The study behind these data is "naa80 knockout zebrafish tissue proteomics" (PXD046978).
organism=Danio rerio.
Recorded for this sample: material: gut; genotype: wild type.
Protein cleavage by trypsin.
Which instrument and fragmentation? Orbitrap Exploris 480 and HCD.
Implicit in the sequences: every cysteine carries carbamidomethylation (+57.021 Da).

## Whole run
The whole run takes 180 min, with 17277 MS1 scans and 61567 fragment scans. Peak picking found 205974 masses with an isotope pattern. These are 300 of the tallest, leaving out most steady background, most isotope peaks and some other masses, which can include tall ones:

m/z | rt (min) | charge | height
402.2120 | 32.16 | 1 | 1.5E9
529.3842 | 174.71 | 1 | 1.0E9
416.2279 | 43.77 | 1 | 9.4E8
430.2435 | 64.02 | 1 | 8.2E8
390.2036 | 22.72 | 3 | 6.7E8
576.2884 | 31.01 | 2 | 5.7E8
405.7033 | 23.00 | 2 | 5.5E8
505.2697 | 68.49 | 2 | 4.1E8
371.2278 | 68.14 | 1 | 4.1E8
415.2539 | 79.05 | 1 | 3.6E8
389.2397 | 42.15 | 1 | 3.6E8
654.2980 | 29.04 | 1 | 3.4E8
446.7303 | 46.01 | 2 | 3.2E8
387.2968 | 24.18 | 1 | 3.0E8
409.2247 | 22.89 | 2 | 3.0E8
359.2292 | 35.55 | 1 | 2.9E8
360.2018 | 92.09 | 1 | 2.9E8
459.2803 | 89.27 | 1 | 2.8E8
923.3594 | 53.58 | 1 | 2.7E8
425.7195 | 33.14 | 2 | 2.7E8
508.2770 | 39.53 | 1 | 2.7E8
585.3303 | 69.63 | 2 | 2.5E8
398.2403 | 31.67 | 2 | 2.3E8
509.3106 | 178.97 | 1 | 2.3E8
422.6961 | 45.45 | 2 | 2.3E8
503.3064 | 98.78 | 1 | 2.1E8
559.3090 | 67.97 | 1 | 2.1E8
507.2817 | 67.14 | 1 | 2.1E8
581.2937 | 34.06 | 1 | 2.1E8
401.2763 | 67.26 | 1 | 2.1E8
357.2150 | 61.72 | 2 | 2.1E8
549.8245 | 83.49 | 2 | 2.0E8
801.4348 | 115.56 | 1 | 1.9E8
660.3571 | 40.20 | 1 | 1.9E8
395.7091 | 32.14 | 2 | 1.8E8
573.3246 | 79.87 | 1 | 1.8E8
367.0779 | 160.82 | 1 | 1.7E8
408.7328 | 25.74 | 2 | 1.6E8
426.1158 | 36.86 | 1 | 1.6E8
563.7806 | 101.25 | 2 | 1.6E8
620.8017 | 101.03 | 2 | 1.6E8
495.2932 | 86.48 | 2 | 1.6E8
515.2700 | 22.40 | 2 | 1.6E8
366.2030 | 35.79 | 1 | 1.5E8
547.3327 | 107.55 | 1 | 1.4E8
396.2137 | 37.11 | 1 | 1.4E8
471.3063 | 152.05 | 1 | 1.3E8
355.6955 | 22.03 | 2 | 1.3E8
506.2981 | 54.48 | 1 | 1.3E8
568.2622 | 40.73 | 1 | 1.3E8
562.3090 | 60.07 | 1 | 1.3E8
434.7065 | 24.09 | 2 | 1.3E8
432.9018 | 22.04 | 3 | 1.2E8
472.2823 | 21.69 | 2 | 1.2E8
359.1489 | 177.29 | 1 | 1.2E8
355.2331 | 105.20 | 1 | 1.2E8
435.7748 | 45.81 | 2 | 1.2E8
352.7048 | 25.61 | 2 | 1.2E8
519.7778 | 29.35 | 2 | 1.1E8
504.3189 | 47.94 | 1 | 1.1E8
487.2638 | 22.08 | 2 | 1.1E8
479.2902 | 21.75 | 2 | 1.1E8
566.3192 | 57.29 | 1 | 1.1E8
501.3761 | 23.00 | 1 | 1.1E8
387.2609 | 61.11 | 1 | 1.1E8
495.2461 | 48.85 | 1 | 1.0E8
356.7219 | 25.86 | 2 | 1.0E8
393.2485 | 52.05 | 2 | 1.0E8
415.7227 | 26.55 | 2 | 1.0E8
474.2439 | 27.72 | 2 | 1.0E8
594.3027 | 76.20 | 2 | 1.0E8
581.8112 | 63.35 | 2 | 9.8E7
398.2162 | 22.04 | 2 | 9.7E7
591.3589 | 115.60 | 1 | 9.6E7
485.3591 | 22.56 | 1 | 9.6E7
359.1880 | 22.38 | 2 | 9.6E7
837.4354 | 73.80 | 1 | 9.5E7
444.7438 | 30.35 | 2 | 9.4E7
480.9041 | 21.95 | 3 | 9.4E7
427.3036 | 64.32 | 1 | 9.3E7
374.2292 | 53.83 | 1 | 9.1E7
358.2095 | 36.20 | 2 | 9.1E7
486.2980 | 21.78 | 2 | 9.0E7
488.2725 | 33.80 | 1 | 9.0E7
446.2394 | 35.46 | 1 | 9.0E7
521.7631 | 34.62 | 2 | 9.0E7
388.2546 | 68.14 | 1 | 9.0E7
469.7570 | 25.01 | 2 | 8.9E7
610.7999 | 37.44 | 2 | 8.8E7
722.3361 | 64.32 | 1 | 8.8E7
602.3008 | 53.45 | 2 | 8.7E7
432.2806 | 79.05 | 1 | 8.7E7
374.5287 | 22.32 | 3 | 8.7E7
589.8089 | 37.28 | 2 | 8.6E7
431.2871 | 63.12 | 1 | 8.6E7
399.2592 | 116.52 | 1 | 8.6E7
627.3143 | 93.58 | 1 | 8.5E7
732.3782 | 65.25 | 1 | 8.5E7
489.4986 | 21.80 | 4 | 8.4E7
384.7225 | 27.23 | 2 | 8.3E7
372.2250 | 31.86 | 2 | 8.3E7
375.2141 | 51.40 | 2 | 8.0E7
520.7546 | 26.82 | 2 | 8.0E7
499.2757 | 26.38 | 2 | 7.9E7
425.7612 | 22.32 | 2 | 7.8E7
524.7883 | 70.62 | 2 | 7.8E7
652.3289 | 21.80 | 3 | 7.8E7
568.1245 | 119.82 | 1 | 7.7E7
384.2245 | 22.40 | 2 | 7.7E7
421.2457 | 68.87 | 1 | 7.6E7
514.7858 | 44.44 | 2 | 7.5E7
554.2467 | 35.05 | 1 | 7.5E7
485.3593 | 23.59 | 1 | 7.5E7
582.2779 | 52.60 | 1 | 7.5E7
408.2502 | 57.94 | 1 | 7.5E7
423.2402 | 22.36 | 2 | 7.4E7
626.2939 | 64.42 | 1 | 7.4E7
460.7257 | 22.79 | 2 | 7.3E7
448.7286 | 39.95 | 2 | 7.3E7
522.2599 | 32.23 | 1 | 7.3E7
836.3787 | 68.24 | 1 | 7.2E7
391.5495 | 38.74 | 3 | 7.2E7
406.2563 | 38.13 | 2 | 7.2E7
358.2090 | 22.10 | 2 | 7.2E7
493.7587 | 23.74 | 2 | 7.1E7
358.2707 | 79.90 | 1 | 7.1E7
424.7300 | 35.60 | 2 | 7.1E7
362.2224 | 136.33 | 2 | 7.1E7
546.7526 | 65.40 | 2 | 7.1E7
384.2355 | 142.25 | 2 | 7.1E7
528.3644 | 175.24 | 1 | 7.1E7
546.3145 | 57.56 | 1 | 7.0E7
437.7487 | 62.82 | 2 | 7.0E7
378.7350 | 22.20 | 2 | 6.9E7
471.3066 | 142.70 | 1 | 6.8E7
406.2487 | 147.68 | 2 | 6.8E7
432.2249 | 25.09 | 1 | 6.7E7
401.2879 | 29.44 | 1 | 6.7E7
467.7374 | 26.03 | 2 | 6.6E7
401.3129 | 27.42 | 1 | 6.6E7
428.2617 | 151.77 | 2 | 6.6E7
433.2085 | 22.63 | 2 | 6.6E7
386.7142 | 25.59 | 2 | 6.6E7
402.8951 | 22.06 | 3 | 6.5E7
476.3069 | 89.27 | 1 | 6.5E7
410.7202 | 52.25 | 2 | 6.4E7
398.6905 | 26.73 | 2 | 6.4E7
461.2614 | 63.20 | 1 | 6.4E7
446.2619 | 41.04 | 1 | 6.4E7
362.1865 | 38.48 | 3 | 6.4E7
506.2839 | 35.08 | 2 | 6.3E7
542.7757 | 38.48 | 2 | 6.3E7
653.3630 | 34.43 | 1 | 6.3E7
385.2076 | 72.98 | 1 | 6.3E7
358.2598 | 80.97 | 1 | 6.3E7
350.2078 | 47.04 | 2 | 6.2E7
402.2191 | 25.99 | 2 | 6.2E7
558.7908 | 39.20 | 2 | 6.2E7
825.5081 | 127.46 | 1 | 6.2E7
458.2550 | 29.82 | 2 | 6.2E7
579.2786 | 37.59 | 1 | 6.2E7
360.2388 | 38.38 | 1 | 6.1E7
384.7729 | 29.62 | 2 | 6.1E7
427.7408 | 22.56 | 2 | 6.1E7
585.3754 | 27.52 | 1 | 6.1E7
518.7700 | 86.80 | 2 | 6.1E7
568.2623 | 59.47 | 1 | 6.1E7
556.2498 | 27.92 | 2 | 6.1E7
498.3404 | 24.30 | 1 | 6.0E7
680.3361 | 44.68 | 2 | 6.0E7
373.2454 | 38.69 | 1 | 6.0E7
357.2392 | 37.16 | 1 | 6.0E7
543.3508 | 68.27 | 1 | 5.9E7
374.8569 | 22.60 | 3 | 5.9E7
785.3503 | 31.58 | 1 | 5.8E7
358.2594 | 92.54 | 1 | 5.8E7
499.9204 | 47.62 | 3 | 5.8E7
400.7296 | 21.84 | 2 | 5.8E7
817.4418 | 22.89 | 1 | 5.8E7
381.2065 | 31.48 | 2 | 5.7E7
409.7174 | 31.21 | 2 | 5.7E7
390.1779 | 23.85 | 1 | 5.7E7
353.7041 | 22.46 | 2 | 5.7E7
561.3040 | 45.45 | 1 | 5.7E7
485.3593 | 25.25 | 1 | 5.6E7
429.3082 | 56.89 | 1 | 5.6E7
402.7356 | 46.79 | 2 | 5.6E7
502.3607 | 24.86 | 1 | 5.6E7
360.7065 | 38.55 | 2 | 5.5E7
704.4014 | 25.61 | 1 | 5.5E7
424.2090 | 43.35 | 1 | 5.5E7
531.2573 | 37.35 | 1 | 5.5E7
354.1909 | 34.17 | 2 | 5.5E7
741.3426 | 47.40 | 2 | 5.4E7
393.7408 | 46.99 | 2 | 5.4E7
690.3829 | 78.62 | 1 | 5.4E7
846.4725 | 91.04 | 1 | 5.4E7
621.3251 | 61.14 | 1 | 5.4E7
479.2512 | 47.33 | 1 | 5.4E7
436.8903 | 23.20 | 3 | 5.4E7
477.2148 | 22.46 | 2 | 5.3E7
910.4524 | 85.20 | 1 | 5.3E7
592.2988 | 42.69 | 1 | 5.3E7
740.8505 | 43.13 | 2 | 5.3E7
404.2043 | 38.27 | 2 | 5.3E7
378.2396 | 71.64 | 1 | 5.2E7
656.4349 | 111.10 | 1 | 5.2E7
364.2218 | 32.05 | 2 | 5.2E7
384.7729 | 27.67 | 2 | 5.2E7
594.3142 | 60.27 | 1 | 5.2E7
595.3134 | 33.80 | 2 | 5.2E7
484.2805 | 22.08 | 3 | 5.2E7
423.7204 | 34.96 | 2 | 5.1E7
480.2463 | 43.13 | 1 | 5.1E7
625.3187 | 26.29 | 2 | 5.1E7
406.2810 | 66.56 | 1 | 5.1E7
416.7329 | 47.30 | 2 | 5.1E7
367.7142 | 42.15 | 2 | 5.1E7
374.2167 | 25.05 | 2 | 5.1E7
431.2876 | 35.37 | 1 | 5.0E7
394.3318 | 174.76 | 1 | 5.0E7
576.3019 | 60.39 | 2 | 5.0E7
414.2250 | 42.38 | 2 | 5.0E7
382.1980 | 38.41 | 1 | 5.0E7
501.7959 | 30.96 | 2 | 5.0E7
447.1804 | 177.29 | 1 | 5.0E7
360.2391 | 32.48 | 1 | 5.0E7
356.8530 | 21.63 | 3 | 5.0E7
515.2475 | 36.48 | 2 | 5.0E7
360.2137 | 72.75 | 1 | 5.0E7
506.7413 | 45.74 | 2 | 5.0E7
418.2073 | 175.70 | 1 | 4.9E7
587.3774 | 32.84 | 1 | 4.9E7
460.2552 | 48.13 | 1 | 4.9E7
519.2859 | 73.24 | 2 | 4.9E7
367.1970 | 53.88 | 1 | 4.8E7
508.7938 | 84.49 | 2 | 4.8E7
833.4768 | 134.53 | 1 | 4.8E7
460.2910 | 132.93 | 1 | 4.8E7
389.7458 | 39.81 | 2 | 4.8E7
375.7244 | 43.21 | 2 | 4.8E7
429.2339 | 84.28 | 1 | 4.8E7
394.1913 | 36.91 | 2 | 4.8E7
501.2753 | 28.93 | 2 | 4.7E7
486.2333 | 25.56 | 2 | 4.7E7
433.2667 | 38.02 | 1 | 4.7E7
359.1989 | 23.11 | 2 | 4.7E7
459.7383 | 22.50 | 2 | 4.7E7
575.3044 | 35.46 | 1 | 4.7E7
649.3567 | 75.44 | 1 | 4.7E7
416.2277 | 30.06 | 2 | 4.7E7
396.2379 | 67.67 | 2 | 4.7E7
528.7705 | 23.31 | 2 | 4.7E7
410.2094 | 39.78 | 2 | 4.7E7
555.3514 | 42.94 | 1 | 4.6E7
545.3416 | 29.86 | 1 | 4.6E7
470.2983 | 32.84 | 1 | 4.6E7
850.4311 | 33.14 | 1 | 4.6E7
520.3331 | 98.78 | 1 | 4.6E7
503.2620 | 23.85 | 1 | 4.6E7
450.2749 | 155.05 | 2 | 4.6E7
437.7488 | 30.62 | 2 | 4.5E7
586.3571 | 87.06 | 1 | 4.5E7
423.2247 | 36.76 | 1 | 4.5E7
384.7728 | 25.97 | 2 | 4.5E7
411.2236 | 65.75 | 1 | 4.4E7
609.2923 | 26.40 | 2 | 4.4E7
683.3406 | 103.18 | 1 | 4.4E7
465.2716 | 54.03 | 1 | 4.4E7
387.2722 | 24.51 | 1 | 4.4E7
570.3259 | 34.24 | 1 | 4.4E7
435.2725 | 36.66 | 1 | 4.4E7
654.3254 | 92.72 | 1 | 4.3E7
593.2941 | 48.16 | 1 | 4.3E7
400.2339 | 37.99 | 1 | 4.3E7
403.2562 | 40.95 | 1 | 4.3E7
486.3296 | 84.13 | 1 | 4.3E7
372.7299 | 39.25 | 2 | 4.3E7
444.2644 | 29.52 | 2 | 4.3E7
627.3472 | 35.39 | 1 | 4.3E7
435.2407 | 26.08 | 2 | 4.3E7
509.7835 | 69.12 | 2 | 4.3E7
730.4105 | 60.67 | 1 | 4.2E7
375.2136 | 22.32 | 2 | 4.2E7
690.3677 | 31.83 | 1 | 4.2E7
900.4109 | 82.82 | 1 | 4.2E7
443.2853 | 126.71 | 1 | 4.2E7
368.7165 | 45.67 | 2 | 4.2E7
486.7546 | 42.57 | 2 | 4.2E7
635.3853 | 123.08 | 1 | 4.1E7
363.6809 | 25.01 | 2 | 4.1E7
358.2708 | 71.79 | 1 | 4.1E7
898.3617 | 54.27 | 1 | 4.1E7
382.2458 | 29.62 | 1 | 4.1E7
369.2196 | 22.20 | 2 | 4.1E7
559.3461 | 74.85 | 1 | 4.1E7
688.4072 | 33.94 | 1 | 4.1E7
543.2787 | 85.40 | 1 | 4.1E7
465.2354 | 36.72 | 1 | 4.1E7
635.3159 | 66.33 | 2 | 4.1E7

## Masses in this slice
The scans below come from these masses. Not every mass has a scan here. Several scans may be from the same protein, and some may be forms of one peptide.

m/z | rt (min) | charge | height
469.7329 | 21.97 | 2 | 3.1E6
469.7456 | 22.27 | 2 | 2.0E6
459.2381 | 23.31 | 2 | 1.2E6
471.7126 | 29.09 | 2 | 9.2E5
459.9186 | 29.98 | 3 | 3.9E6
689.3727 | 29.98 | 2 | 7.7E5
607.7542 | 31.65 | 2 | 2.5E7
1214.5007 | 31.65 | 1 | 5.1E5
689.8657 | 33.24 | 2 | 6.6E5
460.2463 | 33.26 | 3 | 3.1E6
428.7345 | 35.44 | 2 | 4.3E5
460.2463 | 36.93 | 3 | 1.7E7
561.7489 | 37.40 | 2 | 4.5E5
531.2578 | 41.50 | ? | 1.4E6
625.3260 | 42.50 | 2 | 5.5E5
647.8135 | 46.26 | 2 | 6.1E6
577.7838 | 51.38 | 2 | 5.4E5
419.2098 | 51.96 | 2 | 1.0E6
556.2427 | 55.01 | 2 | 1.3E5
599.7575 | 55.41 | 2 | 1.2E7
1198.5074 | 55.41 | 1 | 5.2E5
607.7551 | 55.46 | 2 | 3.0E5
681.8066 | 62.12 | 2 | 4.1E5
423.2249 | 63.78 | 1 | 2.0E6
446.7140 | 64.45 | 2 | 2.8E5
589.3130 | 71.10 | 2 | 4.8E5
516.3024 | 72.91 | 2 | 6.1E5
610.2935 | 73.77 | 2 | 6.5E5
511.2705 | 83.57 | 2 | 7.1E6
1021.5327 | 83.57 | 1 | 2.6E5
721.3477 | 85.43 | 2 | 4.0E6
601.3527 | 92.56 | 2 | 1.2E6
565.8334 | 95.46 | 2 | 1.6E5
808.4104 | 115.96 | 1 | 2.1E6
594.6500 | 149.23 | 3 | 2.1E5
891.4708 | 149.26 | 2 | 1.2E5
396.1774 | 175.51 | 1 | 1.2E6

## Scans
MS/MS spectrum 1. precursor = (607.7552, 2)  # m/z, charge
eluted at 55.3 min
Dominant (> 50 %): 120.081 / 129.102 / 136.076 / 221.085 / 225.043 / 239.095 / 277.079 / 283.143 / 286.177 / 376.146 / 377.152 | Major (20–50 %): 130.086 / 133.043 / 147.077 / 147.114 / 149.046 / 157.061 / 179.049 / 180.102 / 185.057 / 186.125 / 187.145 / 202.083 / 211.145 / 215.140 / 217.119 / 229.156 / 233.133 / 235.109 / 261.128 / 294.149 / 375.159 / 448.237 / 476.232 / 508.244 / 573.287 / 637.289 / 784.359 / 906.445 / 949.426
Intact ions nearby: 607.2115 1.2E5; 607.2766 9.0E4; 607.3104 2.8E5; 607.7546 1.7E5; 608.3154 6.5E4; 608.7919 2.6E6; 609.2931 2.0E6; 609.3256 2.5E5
Leading candidate: SNDNFEDVM[Oxidation]K
Match confidence: 99%
From: Cellular retinol-binding protein type II (rbp2a, Q8UVG6)
Annotation: 120.081 -> F immonium | 129.102 -> y1-H2O | 130.086 -> y1-NH3 | 147.114 -> y1 | 185.057 -> b2-NH3 | 202.083 -> b2 | 294.149 -> y2 | 508.244 -> y4 | 573.287 -> y5-CH4SO | 637.289 -> y5 | 784.359 -> y6 | 949.426 -> y8-CH4SO

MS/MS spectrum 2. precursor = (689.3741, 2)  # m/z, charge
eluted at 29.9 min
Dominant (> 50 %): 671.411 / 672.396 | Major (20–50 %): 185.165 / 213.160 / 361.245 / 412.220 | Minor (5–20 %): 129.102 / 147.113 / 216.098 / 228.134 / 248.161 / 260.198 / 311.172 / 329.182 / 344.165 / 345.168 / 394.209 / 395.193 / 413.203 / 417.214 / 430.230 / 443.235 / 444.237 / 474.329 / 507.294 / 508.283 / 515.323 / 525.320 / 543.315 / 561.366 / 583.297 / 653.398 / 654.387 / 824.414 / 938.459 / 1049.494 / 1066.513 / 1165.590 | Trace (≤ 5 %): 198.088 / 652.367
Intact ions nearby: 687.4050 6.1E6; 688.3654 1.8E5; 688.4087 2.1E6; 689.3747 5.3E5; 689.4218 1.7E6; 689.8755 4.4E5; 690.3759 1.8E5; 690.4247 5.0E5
Leading candidate: VIVQNGDKFETK
Match confidence: 99%
From: Cellular retinol-binding protein type II (rbp2a, Q8UVG6)
Annotation: 129.102 -> y1-H2O | 147.113 -> y1 | 185.165 -> a2 | 213.160 -> b2 | 248.161 -> y2 | 583.297 -> y10^2+ | 652.367 -> y5 | 824.414 -> y7 | 938.459 -> y8 | 1049.494 -> y9-NH3 | 1066.513 -> y9 | 1165.590 -> y10

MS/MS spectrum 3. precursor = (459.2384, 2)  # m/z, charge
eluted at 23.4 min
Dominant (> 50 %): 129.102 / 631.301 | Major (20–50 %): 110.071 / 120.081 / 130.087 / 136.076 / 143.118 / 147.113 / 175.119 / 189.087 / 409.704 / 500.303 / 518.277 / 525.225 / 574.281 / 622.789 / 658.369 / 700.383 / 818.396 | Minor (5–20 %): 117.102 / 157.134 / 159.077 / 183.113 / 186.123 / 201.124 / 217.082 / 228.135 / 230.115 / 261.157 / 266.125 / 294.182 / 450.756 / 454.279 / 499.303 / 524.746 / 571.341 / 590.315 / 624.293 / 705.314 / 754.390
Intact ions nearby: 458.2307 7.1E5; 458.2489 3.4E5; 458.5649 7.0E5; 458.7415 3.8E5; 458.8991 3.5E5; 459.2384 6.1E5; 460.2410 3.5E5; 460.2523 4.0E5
Leading candidate: VCHQVFK
Match confidence: 99%
From: Cellular retinol-binding protein type II (rbp2a, Q8UVG6)
Annotation: 110.071 -> H immonium | 120.081 -> F immonium | 129.102 -> y1-H2O | 130.087 -> y1-NH3 | 147.113 -> y1 | 261.157 -> y4^2+ | 294.182 -> y2 | 409.704 -> y6^2+ | 525.225 -> b4 | 624.293 -> b5 | 658.369 -> y5 | 818.396 -> y6

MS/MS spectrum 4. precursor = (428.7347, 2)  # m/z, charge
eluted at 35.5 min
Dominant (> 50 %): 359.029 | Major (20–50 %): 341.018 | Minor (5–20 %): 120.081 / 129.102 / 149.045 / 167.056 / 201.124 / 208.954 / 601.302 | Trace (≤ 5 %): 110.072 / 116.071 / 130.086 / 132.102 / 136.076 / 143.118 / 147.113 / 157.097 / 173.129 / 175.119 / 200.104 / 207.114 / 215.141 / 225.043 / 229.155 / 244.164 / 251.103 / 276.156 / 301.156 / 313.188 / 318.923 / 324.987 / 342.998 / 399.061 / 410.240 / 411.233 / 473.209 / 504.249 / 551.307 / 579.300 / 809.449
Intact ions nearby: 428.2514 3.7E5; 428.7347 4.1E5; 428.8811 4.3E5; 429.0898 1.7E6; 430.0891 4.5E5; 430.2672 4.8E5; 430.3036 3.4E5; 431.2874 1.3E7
Leading candidate: VGVPPMEK
Match confidence: 90%
From: Trifunctional enzyme subunit beta, mitochondrial (hadhb, Q7ZTH6)
Annotation: 129.102 -> a2 | 130.086 -> y1-NH3 | 147.113 -> y1 | 157.097 -> b2 | 276.156 -> y2 | 301.156 -> y5^2+ | 504.249 -> y4 | 601.302 -> y5

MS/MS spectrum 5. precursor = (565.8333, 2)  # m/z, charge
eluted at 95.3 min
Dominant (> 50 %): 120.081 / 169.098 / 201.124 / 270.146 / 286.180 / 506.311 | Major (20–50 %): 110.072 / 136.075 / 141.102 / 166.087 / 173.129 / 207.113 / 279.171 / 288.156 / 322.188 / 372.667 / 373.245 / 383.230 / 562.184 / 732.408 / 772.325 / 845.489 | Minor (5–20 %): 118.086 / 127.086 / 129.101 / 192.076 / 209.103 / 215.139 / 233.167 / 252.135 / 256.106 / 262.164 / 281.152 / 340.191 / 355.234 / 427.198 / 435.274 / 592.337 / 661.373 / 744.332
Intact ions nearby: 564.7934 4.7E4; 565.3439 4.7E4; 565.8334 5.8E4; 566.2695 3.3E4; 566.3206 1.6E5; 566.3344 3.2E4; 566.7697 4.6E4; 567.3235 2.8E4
Leading candidate: LAHLAPELPAV
Match confidence: 99%
From: Trifunctional enzyme subunit beta, mitochondrial (hadhb, Q7ZTH6)
Annotation: 110.072 -> H immonium | 118.086 -> y1 | 286.180 -> y3 | 322.188 -> b3 | 340.191 -> int(PEL) | 435.274 -> b4 | 506.311 -> b5 | 732.408 -> b7 | 845.489 -> b8

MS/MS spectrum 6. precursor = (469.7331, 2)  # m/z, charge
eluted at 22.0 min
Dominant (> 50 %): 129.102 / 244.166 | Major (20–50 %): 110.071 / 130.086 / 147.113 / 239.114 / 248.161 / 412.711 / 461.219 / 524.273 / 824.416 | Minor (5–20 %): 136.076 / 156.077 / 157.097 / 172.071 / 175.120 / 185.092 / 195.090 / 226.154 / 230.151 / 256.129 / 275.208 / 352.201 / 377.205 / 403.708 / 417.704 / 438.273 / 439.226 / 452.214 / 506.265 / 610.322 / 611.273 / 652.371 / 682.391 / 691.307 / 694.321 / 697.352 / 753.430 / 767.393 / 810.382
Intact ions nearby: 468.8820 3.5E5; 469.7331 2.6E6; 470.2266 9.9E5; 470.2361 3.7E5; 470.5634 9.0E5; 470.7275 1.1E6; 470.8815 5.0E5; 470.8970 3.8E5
Compared with scan 2, the neutral mass is about 439.28 Da lighter. Shared peaks include that scan's y1, y2, y5 and y7.
Leading candidate: NGDKFETK
Match confidence: 99%
From: Cellular retinol-binding protein type II (rbp2a, Q8UVG6)
Annotation: 129.102 -> y1-H2O | 130.086 -> y1-NH3 | 147.113 -> y1 | 172.071 -> b2 | 230.151 -> y2-H2O | 248.161 -> y2 | 377.205 -> y3 | 403.708 -> y7-H2O^2+ | 412.711 -> y7^2+ | 461.219 -> parent-NH3^2+ | 506.265 -> y4-H2O | 524.273 -> y4 | 652.371 -> y5 | 691.307 -> b6 | 767.393 -> y6 | 824.416 -> y7

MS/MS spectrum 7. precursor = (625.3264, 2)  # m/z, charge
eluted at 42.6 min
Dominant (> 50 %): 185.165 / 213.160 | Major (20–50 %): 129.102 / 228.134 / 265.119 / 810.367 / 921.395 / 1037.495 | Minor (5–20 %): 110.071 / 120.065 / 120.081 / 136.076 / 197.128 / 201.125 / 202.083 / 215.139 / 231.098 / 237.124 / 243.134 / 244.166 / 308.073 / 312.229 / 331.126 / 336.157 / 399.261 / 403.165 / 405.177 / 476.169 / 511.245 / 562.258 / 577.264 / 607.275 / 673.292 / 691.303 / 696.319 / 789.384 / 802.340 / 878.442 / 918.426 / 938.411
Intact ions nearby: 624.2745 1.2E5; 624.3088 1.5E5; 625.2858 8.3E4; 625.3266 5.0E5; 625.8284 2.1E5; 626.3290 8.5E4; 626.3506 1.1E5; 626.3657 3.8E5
Compared with scan 2, the neutral mass is about 128.10 Da lighter. Shared peaks include that scan's b2. Moved by the same mass: that scan's y2 to 120.065 (y1 here), y7 to 696.319 (y6 here), y8 to 810.367 (y7 here), y9 to 938.411 (y8 here), y10 to 1037.495 (y9 here).
Leading candidate: VIVQNGDKFET
Match confidence: 99%
From: Cellular retinol-binding protein type II (rbp2a, Q8UVG6)
Annotation: 120.065 -> y1 | 120.081 -> F immonium | 185.165 -> a2 | 213.160 -> b2 | 228.134 -> int(VQ) | 231.098 -> y2-H2O | 312.229 -> b3 | 696.319 -> y6 | 810.367 -> y7 | 921.395 -> y8-NH3 | 938.411 -> y8 | 1037.495 -> y9

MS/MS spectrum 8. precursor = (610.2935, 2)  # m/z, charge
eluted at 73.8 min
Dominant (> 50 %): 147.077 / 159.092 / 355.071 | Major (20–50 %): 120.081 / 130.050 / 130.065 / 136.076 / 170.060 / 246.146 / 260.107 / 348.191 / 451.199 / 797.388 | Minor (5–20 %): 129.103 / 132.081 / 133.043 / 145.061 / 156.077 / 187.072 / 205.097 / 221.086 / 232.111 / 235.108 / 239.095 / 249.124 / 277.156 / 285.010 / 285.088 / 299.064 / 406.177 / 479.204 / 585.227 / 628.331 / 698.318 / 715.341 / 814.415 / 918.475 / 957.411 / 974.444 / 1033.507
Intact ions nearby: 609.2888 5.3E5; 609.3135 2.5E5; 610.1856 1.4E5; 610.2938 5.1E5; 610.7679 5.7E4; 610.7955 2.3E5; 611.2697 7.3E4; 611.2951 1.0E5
Leading candidate: WDGDKLVCVQ
Match confidence: 99%
From: Cellular retinol-binding protein type II (rbp2a, Q8UVG6)
Annotation: 130.050 -> y1-NH3 | 133.043 -> C(cam) immonium | 147.077 -> y1 | 159.092 -> W immonium | 232.111 -> int(VC-CO) | 246.146 -> y2 | 260.107 -> int(VC) | 406.177 -> y3 | 585.227 -> b5-NH3 | 698.318 -> b6-NH3 | 715.341 -> b6 | 797.388 -> b7-NH3 | 814.415 -> b7 | 918.475 -> y8 | 957.411 -> b8-NH3 | 974.444 -> b8 | 1033.507 -> y9

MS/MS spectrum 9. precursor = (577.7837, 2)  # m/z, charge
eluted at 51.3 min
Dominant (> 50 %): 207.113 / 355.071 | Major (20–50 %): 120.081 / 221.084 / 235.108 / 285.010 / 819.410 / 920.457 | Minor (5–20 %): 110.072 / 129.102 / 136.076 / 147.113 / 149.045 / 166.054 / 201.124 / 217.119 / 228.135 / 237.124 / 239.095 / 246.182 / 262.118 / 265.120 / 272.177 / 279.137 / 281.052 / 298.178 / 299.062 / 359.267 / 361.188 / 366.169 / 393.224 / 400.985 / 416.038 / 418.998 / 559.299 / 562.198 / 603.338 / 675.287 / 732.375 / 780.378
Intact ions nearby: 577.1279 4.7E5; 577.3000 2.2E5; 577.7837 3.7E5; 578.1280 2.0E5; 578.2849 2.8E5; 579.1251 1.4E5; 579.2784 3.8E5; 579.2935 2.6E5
Leading candidate: SFTSEEDIVK
Match confidence: 99%
From: AP-3 complex subunit beta-1 isoform X1 (ap3b1a, A0AC58ICB1)
Annotation: 120.081 -> F immonium | 129.102 -> y1-H2O | 147.113 -> y1 | 207.113 -> a2 | 235.108 -> b2 | 246.182 -> y2 | 359.267 -> y3 | 603.338 -> y5 | 732.375 -> y6 | 819.410 -> y7 | 920.457 -> y8

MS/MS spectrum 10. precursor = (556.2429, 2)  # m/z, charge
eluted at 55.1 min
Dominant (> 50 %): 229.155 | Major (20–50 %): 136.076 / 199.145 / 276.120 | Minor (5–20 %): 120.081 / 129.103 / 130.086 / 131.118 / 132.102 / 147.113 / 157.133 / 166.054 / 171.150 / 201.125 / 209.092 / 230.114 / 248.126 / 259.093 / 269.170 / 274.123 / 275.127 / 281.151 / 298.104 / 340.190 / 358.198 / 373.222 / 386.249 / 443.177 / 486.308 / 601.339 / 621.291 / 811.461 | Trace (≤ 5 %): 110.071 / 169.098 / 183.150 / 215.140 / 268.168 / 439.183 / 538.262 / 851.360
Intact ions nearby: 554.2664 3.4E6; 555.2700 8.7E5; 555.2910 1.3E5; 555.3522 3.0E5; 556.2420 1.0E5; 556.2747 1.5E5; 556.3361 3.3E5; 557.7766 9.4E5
Leading candidate: NDNFEDVMK
Match confidence: 60%
From: Cellular retinol-binding protein type II (rbp2a, Q8UVG6), if the peptide is right
Annotation: 120.081 -> F immonium | 129.103 -> y1-H2O | 130.086 -> y1-NH3 | 147.113 -> y1 | 621.291 -> y5

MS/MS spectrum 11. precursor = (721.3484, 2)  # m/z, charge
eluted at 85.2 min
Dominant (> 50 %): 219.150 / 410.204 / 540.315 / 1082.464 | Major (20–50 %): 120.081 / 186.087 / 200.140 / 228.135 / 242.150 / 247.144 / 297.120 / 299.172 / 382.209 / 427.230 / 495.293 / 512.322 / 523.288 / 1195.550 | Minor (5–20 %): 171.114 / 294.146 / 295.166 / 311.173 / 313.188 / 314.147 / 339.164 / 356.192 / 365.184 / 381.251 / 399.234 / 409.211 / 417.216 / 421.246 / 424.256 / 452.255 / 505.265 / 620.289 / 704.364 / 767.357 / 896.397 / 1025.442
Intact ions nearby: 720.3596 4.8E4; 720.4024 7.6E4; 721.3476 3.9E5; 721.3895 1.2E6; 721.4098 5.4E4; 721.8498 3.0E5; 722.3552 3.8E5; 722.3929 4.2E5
Leading candidate: FVIGEEFDEQTK
Match confidence: 99%
From: Cellular retinol-binding protein type II (rbp2a, Q8UVG6)
Annotation: 120.081 -> F immonium | 219.150 -> a2 | 247.144 -> b2 | 505.265 -> y4 | 620.289 -> y5 | 767.357 -> y6 | 896.397 -> y7 | 1025.442 -> y8 | 1082.464 -> y9 | 1195.550 -> y10

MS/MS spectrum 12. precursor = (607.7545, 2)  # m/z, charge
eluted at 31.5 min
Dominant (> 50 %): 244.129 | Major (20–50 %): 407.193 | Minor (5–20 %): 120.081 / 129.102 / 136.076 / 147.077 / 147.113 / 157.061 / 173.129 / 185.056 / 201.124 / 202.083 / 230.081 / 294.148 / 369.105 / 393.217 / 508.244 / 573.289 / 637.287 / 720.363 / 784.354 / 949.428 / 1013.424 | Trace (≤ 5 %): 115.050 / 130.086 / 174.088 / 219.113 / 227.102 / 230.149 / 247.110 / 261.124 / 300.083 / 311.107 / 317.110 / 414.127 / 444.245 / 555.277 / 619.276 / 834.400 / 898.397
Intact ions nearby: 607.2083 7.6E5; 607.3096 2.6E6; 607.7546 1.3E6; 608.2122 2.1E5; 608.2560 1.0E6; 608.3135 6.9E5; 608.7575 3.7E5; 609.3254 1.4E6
The same precursor as scan 1, but 24 min earlier. The peaks in common include that scan's b2, y1, y2, y4, y5 and y6.
Leading candidate: SNDNFEDVM[Oxidation]K
Match confidence: 99%
From: Cellular retinol-binding protein type II (rbp2a, Q8UVG6)
Annotation: 120.081 -> F immonium | 129.102 -> y1-H2O | 130.086 -> y1-NH3 | 147.113 -> y1 | 174.088 -> a2 | 185.056 -> b2-NH3 | 202.083 -> b2 | 230.149 -> y2-CH4SO | 294.148 -> y2 | 300.083 -> b3-NH3 | 317.110 -> b3 | 393.217 -> y3 | 414.127 -> b4-NH3 | 444.245 -> y4-CH4SO | 508.244 -> y4 | 573.289 -> y5-CH4SO | 619.276 -> y5-H2O | 637.287 -> y5 | 784.354 -> y6 | 834.400 -> y7-CH4SO | 898.397 -> y7 | 949.428 -> y8-CH4SO | 1013.424 -> y8

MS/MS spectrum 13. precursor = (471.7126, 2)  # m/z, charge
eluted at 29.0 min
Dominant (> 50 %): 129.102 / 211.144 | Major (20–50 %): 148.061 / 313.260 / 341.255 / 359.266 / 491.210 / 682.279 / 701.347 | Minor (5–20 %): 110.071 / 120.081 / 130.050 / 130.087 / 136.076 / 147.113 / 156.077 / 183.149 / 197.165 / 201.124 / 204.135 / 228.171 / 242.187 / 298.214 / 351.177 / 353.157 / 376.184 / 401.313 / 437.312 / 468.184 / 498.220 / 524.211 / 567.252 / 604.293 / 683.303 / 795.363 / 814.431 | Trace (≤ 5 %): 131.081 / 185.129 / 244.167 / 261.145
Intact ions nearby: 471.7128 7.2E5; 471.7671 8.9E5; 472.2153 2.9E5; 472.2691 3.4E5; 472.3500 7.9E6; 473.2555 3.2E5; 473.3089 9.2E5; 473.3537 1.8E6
Leading candidate: SAGHDVDLE
Match confidence: 99%
From: Aminomethyltransferase (amt, Q5XJA4)
Annotation: 110.071 -> H immonium | 130.050 -> y1-H2O | 131.081 -> a2 | 148.061 -> y1 | 261.145 -> y2 | 353.157 -> b4 | 468.184 -> b5 | 567.252 -> b6 | 682.279 -> b7 | 795.363 -> b8

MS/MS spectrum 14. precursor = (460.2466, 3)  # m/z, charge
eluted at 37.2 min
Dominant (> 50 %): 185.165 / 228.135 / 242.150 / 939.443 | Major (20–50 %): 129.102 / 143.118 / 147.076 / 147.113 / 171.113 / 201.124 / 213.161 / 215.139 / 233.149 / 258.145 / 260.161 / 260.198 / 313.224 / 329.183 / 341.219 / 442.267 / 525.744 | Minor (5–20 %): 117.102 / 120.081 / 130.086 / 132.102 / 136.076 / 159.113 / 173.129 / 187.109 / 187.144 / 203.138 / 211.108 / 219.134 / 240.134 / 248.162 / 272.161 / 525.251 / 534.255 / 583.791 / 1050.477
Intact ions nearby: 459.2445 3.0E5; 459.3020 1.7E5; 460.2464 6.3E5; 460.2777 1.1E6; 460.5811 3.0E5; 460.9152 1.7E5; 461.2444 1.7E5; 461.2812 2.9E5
Against scan 2, the neutral mass is about 0.98 Da heavier. Recurring here: that scan's b2, y1 and y2. Shifted by that mass, divided by the ion's charge: scan 2's y8 to 939.443, y10^2+ to 583.791.
Leading candidate: VIVQN[Deamidated]GDKFETK
Match confidence: 65%
From: Cellular retinol-binding protein type II (rbp2a, Q8UVG6), if the peptide is right
Annotation: 120.081 -> F immonium | 129.102 -> y1-H2O | 130.086 -> y1-NH3 | 147.113 -> y1 | 185.165 -> a2 | 213.161 -> b2 | 248.162 -> y2 | 341.219 -> int(IVQ) | 525.251 -> y9-H2O^2+ | 525.744 -> y9-NH3^2+ | 534.255 -> y9^2+ | 583.791 -> y10^2+ | 939.443 -> y8 | 1050.477 -> y9-NH3

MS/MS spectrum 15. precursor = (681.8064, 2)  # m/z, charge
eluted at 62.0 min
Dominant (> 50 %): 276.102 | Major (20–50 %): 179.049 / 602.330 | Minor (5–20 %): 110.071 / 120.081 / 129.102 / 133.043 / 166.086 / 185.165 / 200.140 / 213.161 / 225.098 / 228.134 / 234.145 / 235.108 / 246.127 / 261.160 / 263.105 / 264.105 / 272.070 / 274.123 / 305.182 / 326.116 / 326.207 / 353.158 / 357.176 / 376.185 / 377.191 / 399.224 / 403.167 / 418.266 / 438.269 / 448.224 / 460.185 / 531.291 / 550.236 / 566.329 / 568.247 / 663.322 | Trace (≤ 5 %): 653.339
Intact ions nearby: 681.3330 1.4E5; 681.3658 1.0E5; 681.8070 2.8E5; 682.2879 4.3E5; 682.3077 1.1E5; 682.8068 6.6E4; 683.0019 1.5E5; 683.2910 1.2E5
Leading candidate: VIGEVTSGCPSPC
Match confidence: 85%
From: Aminomethyltransferase (amt, Q5XJA4)
Annotation: 133.043 -> C(cam) immonium | 179.049 -> y1 | 185.165 -> a2 | 213.161 -> b2 | 276.102 -> y2 | 399.224 -> b4 | 460.185 -> y4

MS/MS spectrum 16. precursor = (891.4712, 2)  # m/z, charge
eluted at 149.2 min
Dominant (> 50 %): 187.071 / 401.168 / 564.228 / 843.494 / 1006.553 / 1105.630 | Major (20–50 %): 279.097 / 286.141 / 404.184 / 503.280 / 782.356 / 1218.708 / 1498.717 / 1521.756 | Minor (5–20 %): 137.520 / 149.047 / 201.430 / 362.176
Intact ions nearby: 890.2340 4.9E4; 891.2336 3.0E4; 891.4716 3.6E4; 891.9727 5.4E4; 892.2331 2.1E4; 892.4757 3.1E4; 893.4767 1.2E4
Leading candidate: DAVDYIVYGAVIQEVK
Match confidence: 99%
From: Trifunctional enzyme subunit beta, mitochondrial (hadhb, Q7ZTH6)
Annotation: 187.071 -> b2 | 279.097 -> int(DY) | 286.141 -> b3 | 401.168 -> b4 | 503.280 -> y4 | 564.228 -> b5 | 843.494 -> y8 | 1006.553 -> y9 | 1105.630 -> y10 | 1218.708 -> y11

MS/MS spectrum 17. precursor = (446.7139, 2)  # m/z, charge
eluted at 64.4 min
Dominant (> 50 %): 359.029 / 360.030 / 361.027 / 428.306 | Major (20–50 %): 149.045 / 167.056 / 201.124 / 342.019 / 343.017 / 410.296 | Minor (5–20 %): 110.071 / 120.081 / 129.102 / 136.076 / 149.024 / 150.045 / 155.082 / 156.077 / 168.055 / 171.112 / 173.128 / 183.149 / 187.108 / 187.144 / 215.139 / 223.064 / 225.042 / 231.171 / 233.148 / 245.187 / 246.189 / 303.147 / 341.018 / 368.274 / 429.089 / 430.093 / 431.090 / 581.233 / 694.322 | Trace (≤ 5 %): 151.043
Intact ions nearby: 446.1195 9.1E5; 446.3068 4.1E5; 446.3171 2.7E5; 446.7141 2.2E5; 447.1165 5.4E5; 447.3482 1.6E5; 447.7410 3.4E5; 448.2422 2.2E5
Leading candidate: TPLYDFH
Match confidence: 75%
From: Aminomethyltransferase (amt, Q5XJA4), if the peptide is right
Annotation: 110.071 -> H immonium | 120.081 -> F immonium | 136.076 -> Y immonium | 156.077 -> y1 | 171.112 -> a2 | 303.147 -> y2 | 581.233 -> y4 | 694.322 -> y5

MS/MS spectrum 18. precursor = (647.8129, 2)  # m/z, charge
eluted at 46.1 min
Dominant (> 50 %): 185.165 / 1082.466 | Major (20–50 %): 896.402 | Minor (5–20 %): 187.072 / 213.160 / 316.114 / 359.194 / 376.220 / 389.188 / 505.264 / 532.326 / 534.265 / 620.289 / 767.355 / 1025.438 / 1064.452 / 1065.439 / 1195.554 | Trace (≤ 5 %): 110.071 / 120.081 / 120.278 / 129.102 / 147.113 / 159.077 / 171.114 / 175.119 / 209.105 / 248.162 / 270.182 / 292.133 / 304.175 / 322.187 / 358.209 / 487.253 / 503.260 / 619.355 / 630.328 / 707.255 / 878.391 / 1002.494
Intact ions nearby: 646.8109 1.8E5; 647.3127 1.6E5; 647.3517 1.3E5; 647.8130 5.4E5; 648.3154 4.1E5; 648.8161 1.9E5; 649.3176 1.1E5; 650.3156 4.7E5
Relative to scan 11, this peptide measures about 147.07 Da lighter. The peaks in common include scan 11's y4, y5, y6, y7, y8, y9 and y10.
Leading candidate: VIGEEFDEQTK
Match confidence: 99%
From: Cellular retinol-binding protein type II (rbp2a, Q8UVG6)
Annotation: 120.081 -> F immonium | 129.102 -> y1-H2O | 147.113 -> y1 | 159.077 -> int(GE-CO) | 171.114 -> int(IG) | 185.165 -> a2 | 187.072 -> int(GE) | 213.160 -> b2 | 248.162 -> y2 | 270.182 -> b3 | 316.114 -> int(GEE) | 358.209 -> y3-H2O | 359.194 -> y3-NH3 | 376.220 -> y3 | 487.253 -> y4-H2O | 505.264 -> y4 | 620.289 -> y5 | 767.355 -> y6 | 878.391 -> y7-H2O | 896.402 -> y7 | 1025.438 -> y8 | 1064.452 -> y9-H2O | 1065.439 -> y9-NH3 | 1082.466 -> y9 | 1195.554 -> y10

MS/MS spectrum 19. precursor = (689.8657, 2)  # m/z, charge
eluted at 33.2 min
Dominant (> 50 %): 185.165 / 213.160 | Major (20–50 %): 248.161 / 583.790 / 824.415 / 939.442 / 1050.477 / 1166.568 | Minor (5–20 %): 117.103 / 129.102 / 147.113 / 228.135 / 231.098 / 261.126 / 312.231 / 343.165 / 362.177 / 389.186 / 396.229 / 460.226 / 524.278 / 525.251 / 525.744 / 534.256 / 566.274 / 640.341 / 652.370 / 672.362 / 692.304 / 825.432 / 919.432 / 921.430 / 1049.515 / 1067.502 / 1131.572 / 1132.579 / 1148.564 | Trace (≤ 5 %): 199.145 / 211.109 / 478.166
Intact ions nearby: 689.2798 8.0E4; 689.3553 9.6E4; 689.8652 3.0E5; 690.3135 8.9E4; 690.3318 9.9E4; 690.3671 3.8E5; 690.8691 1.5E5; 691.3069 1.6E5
Compared with scan 2, the neutral mass is about 0.98 Da heavier. The peaks in common include scan 2's b2, y1, y2, y5 and y7. Moved by the same mass, divided by the ion's charge: scan 2's y8 to 939.442, y9 to 1067.502, y10 to 1166.568, y10^2+ to 583.790.
Leading candidate: VIVQN[Deamidated]GDKFETK
Match confidence: 99%
From: Cellular retinol-binding protein type II (rbp2a, Q8UVG6)
Annotation: 129.102 -> y1-H2O | 147.113 -> y1 | 185.165 -> a2 | 213.160 -> b2 | 228.135 -> int(VQ) | 231.098 -> int(ET) | 248.161 -> y2 | 312.231 -> b3 | 343.165 -> int(VQN[Deamidated]) | 524.278 -> y4 | 525.251 -> y9-H2O^2+ | 525.744 -> y9-NH3^2+ | 534.256 -> y9^2+ | 583.790 -> y10^2+ | 640.341 -> y11^2+ | 652.370 -> y5 | 824.415 -> y7 | 921.430 -> y8-H2O | 939.442 -> y8 | 1050.477 -> y9-NH3 | 1067.502 -> y9 | 1131.572 -> b10 | 1132.579 -> b10 M+1 | 1148.564 -> y10-H2O | 1166.568 -> y10

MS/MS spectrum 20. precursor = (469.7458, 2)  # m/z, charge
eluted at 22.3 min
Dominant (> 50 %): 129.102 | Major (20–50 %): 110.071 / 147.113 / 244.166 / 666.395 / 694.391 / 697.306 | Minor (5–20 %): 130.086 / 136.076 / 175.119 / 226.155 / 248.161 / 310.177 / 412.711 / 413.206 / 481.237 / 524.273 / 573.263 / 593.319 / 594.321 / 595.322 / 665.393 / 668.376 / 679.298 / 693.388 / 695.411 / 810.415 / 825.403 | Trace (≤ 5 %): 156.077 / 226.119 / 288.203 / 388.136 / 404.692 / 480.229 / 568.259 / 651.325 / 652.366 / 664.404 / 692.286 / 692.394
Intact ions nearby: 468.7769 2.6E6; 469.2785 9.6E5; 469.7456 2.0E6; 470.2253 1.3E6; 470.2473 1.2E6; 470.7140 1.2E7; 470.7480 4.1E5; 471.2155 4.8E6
Leading candidate: IKEEYEK
Match confidence: 80%
Other contenders: KLEEEYK (5%)
Annotation for the first candidate: 129.102 -> y1-H2O | 130.086 -> y1-NH3 | 136.076 -> Y immonium | 147.113 -> y1 | 404.692 -> y6-NH3^2+ | 413.206 -> y6^2+ | 568.259 -> y4 | 679.298 -> y5-H2O | 697.306 -> y5 | 825.403 -> y6

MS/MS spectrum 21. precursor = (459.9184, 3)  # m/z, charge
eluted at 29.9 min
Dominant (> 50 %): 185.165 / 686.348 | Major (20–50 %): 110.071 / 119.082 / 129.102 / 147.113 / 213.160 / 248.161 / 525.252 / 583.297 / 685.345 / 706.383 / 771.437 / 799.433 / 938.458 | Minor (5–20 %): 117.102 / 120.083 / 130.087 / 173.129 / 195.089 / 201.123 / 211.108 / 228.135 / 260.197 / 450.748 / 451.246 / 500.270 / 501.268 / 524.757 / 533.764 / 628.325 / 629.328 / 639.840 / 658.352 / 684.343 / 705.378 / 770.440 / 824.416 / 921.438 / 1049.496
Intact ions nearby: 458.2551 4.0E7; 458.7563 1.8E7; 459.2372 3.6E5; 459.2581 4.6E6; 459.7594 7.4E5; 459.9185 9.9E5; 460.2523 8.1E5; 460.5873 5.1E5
The same neutral mass as scan 2, in a different charge state and at about the same time. Recurring here: scan 2's b2, y1, y2, y7, y8 and y10^2+.
Leading candidate: VIVQNGDKFETK
Match confidence: 99%
From: Cellular retinol-binding protein type II (rbp2a, Q8UVG6)
Annotation: 120.083 -> F immonium | 129.102 -> y1-H2O | 130.087 -> y1-NH3 | 147.113 -> y1 | 185.165 -> a2 | 213.160 -> b2 | 228.135 -> int(VQ) | 248.161 -> y2 | 524.757 -> y9-H2O^2+ | 525.252 -> y9-NH3^2+ | 533.764 -> y9^2+ | 583.297 -> y10^2+ | 639.840 -> y11^2+ | 824.416 -> y7 | 921.438 -> y8-NH3 | 938.458 -> y8 | 1049.496 -> y9-NH3

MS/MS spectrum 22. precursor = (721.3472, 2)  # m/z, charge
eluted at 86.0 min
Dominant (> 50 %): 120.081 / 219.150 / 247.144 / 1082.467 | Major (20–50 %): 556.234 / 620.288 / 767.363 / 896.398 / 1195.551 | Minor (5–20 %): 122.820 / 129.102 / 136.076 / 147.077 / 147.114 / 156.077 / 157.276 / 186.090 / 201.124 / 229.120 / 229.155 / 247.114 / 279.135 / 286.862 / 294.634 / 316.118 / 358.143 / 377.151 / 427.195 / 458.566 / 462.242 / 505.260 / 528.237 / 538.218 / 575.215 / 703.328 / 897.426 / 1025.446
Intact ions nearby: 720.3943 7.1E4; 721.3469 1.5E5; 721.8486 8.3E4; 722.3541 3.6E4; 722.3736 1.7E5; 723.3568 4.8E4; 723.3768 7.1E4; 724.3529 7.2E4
Same precursor as scan 11. Shared peaks include scan 11's b2, y4, y5, y6, y7, y8, y9 and y10.
Leading candidate: FVIGEEFDEQTK
Match confidence: 99%
From: Cellular retinol-binding protein type II (rbp2a, Q8UVG6)
Annotation: 120.081 -> F immonium | 129.102 -> y1-H2O | 147.114 -> y1 | 219.150 -> a2 | 247.144 -> b2 | 505.260 -> y4 | 620.288 -> y5 | 767.363 -> y6 | 896.398 -> y7 | 1025.446 -> y8 | 1082.467 -> y9 | 1195.551 -> y10

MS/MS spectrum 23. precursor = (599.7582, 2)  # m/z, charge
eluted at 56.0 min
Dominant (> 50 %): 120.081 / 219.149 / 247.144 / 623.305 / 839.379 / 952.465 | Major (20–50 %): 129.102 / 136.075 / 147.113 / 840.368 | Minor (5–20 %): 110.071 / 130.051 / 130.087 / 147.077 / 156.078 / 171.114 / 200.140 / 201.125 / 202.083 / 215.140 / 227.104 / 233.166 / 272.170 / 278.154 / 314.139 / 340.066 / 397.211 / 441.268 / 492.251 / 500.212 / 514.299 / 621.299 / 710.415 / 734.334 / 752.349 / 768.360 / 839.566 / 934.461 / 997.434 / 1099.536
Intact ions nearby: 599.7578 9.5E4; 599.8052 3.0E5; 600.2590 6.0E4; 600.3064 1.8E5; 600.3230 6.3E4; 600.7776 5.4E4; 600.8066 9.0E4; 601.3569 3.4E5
Relative to scan 12, the neutral mass is about 15.99 Da lighter. Shared peaks include that scan's b2 and y1. Moved by the same mass: that scan's y2 to 278.154, y4 to 492.251, y5 to 621.299, y6 to 768.360, y8 to 997.434.
Leading candidate: SNDNFEDVMK
Match confidence: 95%
From: Cellular retinol-binding protein type II (rbp2a, Q8UVG6)
Annotation: 120.081 -> F immonium | 129.102 -> y1-H2O | 130.087 -> y1-NH3 | 147.113 -> y1 | 202.083 -> b2 | 278.154 -> y2 | 492.251 -> y4 | 621.299 -> y5 | 768.360 -> y6 | 997.434 -> y8

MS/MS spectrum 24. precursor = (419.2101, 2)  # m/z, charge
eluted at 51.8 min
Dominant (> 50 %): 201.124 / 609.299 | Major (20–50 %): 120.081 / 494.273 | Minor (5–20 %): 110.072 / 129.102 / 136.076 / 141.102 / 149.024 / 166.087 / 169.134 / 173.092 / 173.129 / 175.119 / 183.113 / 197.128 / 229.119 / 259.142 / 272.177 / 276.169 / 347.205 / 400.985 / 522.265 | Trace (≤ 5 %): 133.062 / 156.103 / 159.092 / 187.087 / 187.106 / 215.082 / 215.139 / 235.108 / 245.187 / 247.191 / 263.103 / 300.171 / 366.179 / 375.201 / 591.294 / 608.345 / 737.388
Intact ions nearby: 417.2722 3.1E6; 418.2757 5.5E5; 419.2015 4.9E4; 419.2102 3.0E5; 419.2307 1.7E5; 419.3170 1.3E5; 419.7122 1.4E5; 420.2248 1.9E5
Leading candidate: DIDFATR
Match confidence: 99%
From: Cellular retinol-binding protein type II (rbp2a, Q8UVG6)
Annotation: 120.081 -> F immonium | 173.092 -> int(AT) | 175.119 -> y1 | 201.124 -> a2 | 229.119 -> b2 | 235.108 -> int(DF-CO) | 259.142 -> y2-NH3 | 263.103 -> int(DF) | 276.169 -> y2 | 347.205 -> y3 | 494.273 -> y4 | 591.294 -> y5-H2O | 609.299 -> y5

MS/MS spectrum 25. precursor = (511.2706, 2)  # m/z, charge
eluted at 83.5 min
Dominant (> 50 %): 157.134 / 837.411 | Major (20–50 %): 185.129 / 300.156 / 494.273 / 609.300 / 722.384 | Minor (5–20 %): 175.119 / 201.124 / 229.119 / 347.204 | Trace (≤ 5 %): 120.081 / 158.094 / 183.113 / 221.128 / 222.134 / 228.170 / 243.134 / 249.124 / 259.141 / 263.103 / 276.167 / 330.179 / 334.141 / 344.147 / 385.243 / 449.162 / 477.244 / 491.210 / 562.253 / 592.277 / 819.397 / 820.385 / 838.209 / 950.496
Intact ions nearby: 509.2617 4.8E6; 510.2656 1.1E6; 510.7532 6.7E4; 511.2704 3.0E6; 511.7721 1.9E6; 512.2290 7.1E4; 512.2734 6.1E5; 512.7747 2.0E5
Against scan 24, this peptide measures about 184.12 Da heavier. Shared peaks include scan 24's y1, y2, y3, y4 and y5.
Leading candidate: ALDIDFATR
Match confidence: 99%
From: Cellular retinol-binding protein type II (rbp2a, Q8UVG6)
Annotation: 120.081 -> F immonium | 157.134 -> a2 | 158.094 -> y1-NH3 | 175.119 -> y1 | 185.129 -> b2 | 201.124 -> int(LD-CO) | 229.119 -> int(LD) | 259.141 -> y2-NH3 | 263.103 -> int(DF) | 276.167 -> y2 | 300.156 -> b3 | 330.179 -> y3-NH3 | 334.141 -> int(DFA) | 344.147 -> int(DID) | 347.204 -> y3 | 477.244 -> y4-NH3 | 494.273 -> y4 | 592.277 -> y5-NH3 | 609.300 -> y5 | 722.384 -> y6 | 819.397 -> y7-H2O | 820.385 -> y7-NH3 | 837.411 -> y7 | 950.496 -> y8

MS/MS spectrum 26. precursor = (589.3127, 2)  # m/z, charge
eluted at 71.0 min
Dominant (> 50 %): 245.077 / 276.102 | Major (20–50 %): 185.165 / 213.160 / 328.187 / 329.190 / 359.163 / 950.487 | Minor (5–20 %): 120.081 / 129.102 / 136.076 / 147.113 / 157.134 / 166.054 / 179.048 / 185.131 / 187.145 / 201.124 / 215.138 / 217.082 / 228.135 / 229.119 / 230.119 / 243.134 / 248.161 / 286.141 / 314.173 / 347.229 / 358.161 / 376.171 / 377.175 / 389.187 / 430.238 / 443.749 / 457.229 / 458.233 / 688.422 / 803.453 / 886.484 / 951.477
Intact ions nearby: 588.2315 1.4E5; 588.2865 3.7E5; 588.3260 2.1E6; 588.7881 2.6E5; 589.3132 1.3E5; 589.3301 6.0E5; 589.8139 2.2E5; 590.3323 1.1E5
Leading candidate: GGIM[Oxidation]DDLIVTK
Match confidence: 90%
From: Aminomethyltransferase (amt, Q5XJA4)
Annotation: 129.102 -> y1-H2O | 147.113 -> y1 | 228.135 -> b3 | 248.161 -> y2 | 347.229 -> y3 | 688.422 -> y6 | 803.453 -> y7 | 886.484 -> y8-CH4SO | 950.487 -> y8

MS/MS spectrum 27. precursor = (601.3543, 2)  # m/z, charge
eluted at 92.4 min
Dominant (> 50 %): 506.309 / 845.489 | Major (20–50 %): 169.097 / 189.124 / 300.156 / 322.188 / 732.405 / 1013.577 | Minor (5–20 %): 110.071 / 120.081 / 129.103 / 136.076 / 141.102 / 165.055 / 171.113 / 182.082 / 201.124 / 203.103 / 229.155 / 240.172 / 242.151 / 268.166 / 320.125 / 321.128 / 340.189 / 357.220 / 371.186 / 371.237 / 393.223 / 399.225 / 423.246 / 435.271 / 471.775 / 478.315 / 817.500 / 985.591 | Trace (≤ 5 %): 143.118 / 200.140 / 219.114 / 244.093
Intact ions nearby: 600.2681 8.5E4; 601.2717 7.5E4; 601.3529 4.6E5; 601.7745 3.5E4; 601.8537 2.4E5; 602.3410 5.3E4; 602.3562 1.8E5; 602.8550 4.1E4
Compared with scan 5, this peptide measures about 71.04 Da heavier. Recurring here: scan 5's b3, b4, b5, b7 and b8. Moved by the same mass: that scan's y1 to 189.124 (y2 here).
Leading candidate: LAHLAPELPAVA
Match confidence: 99%
From: Trifunctional enzyme subunit beta, mitochondrial (hadhb, Q7ZTH6)
Annotation: 110.071 -> H immonium | 141.102 -> int(AP-CO) | 169.097 -> int(AP) | 171.113 -> y2-H2O | 189.124 -> y2 | 242.151 -> y3-H2O | 268.166 -> int(PAV) | 322.188 -> b3 | 340.189 -> int(PEL) | 393.223 -> int(AHLA) | 423.246 -> b8^2+ | 435.271 -> b4 | 471.775 -> b9^2+ | 478.315 -> a5 | 506.309 -> b5 | 732.405 -> b7 | 845.489 -> b8 | 985.591 -> a10 | 1013.577 -> b10

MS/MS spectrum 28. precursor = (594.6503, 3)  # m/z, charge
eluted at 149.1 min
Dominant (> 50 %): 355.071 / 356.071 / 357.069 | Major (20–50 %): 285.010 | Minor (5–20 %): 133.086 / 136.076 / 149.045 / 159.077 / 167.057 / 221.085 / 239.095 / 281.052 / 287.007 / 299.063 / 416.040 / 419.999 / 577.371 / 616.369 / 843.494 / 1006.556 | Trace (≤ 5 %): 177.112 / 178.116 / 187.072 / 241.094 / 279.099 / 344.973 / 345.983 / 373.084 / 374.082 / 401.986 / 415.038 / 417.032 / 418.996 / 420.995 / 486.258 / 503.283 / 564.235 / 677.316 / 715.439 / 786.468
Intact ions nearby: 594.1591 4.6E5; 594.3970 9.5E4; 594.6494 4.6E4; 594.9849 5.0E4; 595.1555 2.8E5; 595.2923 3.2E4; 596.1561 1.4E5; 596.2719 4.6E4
The same neutral mass as scan 16, in a different charge state and at about the same time. Shared peaks include scan 16's b2, b5, y4, y8 and y9.
Leading candidate: DAVDYIVYGAVIQEVK
Match confidence: 90%
From: Trifunctional enzyme subunit beta, mitochondrial (hadhb, Q7ZTH6)
Annotation: 136.076 -> Y immonium | 159.077 -> a2 | 187.072 -> b2 | 486.258 -> y4-NH3 | 503.283 -> y4 | 564.235 -> b5 | 616.369 -> y5 | 677.316 -> b6 | 715.439 -> y6 | 786.468 -> y7 | 843.494 -> y8 | 1006.556 -> y9

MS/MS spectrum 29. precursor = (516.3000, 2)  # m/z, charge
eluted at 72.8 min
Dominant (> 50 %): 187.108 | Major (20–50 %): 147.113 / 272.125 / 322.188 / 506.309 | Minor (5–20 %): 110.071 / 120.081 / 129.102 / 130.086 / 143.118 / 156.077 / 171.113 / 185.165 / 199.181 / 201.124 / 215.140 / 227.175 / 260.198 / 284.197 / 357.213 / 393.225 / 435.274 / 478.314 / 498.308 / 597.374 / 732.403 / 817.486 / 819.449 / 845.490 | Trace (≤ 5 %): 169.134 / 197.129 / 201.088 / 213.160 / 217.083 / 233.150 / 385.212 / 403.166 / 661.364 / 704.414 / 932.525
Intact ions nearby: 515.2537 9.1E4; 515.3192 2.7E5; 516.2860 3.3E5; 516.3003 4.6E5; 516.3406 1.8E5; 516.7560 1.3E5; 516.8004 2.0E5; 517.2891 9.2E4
Compared with scan 5, the neutral mass is about 99.07 Da lighter. The peaks in common include scan 5's b3, b4, b5, b7 and b8. Shifted by that mass: that scan's y3 to 187.108 (y2 here).
Leading candidate: LAHLAPELPA
Match confidence: 99%
From: Trifunctional enzyme subunit beta, mitochondrial (hadhb, Q7ZTH6)
Annotation: 110.071 -> H immonium | 187.108 -> y2 | 322.188 -> b3 | 393.225 -> int(AHLA) | 435.274 -> b4 | 478.314 -> a5 | 506.309 -> b5 | 704.414 -> a7 | 732.403 -> b7 | 845.490 -> b8

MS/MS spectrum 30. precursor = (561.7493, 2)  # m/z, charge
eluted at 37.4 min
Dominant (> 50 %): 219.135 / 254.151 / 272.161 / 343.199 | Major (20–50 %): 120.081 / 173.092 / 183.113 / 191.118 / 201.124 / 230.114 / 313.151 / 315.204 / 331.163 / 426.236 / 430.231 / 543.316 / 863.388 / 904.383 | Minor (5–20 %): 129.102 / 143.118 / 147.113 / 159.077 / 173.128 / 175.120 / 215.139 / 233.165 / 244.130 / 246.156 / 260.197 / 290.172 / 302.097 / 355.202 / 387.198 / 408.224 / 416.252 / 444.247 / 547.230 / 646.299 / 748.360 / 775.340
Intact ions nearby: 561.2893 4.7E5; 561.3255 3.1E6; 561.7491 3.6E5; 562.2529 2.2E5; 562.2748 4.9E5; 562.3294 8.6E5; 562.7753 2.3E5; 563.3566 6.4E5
Leading candidate: AFEEVCPDR
Match confidence: 90%
From: AP-3 complex subunit beta-1 isoform X1 (ap3b1a, A0AC58ICB1)
Annotation: 120.081 -> F immonium | 175.120 -> y1 | 191.118 -> a2 | 387.198 -> y3 | 547.230 -> y4 | 646.299 -> y5 | 775.340 -> y6 | 904.383 -> y7

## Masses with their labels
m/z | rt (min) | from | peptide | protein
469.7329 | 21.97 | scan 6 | NGDKFETK | rbp2a
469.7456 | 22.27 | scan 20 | IKEEYEK (uncertain) | -
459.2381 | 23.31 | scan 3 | VCHQVFK | rbp2a
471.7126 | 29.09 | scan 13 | SAGHDVDLE | amt
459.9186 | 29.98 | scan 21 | VIVQNGDKFETK | rbp2a
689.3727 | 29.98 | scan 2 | VIVQNGDKFETK | rbp2a
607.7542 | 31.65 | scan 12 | SNDNFEDVM[Oxidation]K | rbp2a
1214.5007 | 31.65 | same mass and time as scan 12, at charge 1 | SNDNFEDVM[Oxidation]K | rbp2a
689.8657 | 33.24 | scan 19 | VIVQN[Deamidated]GDKFETK | rbp2a
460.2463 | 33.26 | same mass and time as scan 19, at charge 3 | VIVQN[Deamidated]GDKFETK | rbp2a
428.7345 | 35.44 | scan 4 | VGVPPMEK | hadhb
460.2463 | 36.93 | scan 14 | VIVQN[Deamidated]GDKFETK (uncertain) | rbp2a, if the peptide is right
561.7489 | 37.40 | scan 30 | AFEEVCPDR | ap3b1a
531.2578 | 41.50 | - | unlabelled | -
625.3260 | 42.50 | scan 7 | VIVQNGDKFET | rbp2a
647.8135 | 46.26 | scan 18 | VIGEEFDEQTK | rbp2a
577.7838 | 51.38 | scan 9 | SFTSEEDIVK | ap3b1a
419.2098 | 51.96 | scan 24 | DIDFATR | rbp2a
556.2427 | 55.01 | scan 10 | NDNFEDVMK (uncertain) | rbp2a, if the peptide is right
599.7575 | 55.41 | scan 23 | SNDNFEDVMK | rbp2a
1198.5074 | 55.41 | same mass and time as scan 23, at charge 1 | SNDNFEDVMK | rbp2a
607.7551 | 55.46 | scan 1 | SNDNFEDVM[Oxidation]K | rbp2a
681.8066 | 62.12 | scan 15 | VIGEVTSGCPSPC | amt
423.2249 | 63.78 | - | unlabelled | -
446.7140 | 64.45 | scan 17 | TPLYDFH (uncertain) | amt, if the peptide is right
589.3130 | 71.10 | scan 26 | GGIM[Oxidation]DDLIVTK | amt
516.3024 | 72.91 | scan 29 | LAHLAPELPA | hadhb
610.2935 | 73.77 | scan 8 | WDGDKLVCVQ | rbp2a
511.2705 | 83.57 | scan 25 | ALDIDFATR | rbp2a
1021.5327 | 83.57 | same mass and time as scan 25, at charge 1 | ALDIDFATR | rbp2a
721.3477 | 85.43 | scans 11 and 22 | FVIGEEFDEQTK | rbp2a
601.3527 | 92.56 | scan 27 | LAHLAPELPAVA | hadhb
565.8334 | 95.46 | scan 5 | LAHLAPELPAV | hadhb
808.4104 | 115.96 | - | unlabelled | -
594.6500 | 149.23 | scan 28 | DAVDYIVYGAVIQEVK | hadhb
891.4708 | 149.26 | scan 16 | DAVDYIVYGAVIQEVK | hadhb
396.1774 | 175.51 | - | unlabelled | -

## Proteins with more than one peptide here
- Scans 1, 2, 3, 6, 7, 8, 11, 12, 18, 19, 21, 22, 23, 24 and 25: 10 peptides of Cellular retinol-binding protein type II (rbp2a, Q8UVG6). These scans cover residues 13-31, 42-53, 65-76, 89-98 and 126-132 of its 135 residues. Scans 10 and 14 may belong here too.
- Scans 4, 5, 16, 27, 28 and 29: 5 peptides of Trifunctional enzyme subunit beta, mitochondrial (hadhb, Q7ZTH6). These scans cover residues 93-108, 201-212 and 406-413 of its 471 residues.
- Scans 9 and 30: 2 peptides of AP-3 complex subunit beta-1 isoform X1 (ap3b1a, A0AC58ICB1). These scans cover residues 223-231 and 535-544 of its 1116 residues.
- Scans 13, 15 and 26: 3 peptides of Aminomethyltransferase (amt, Q5XJA4). These scans cover residues 131-141, 172-180 and 350-362 of its 409 residues. Scan 17 may belong here too.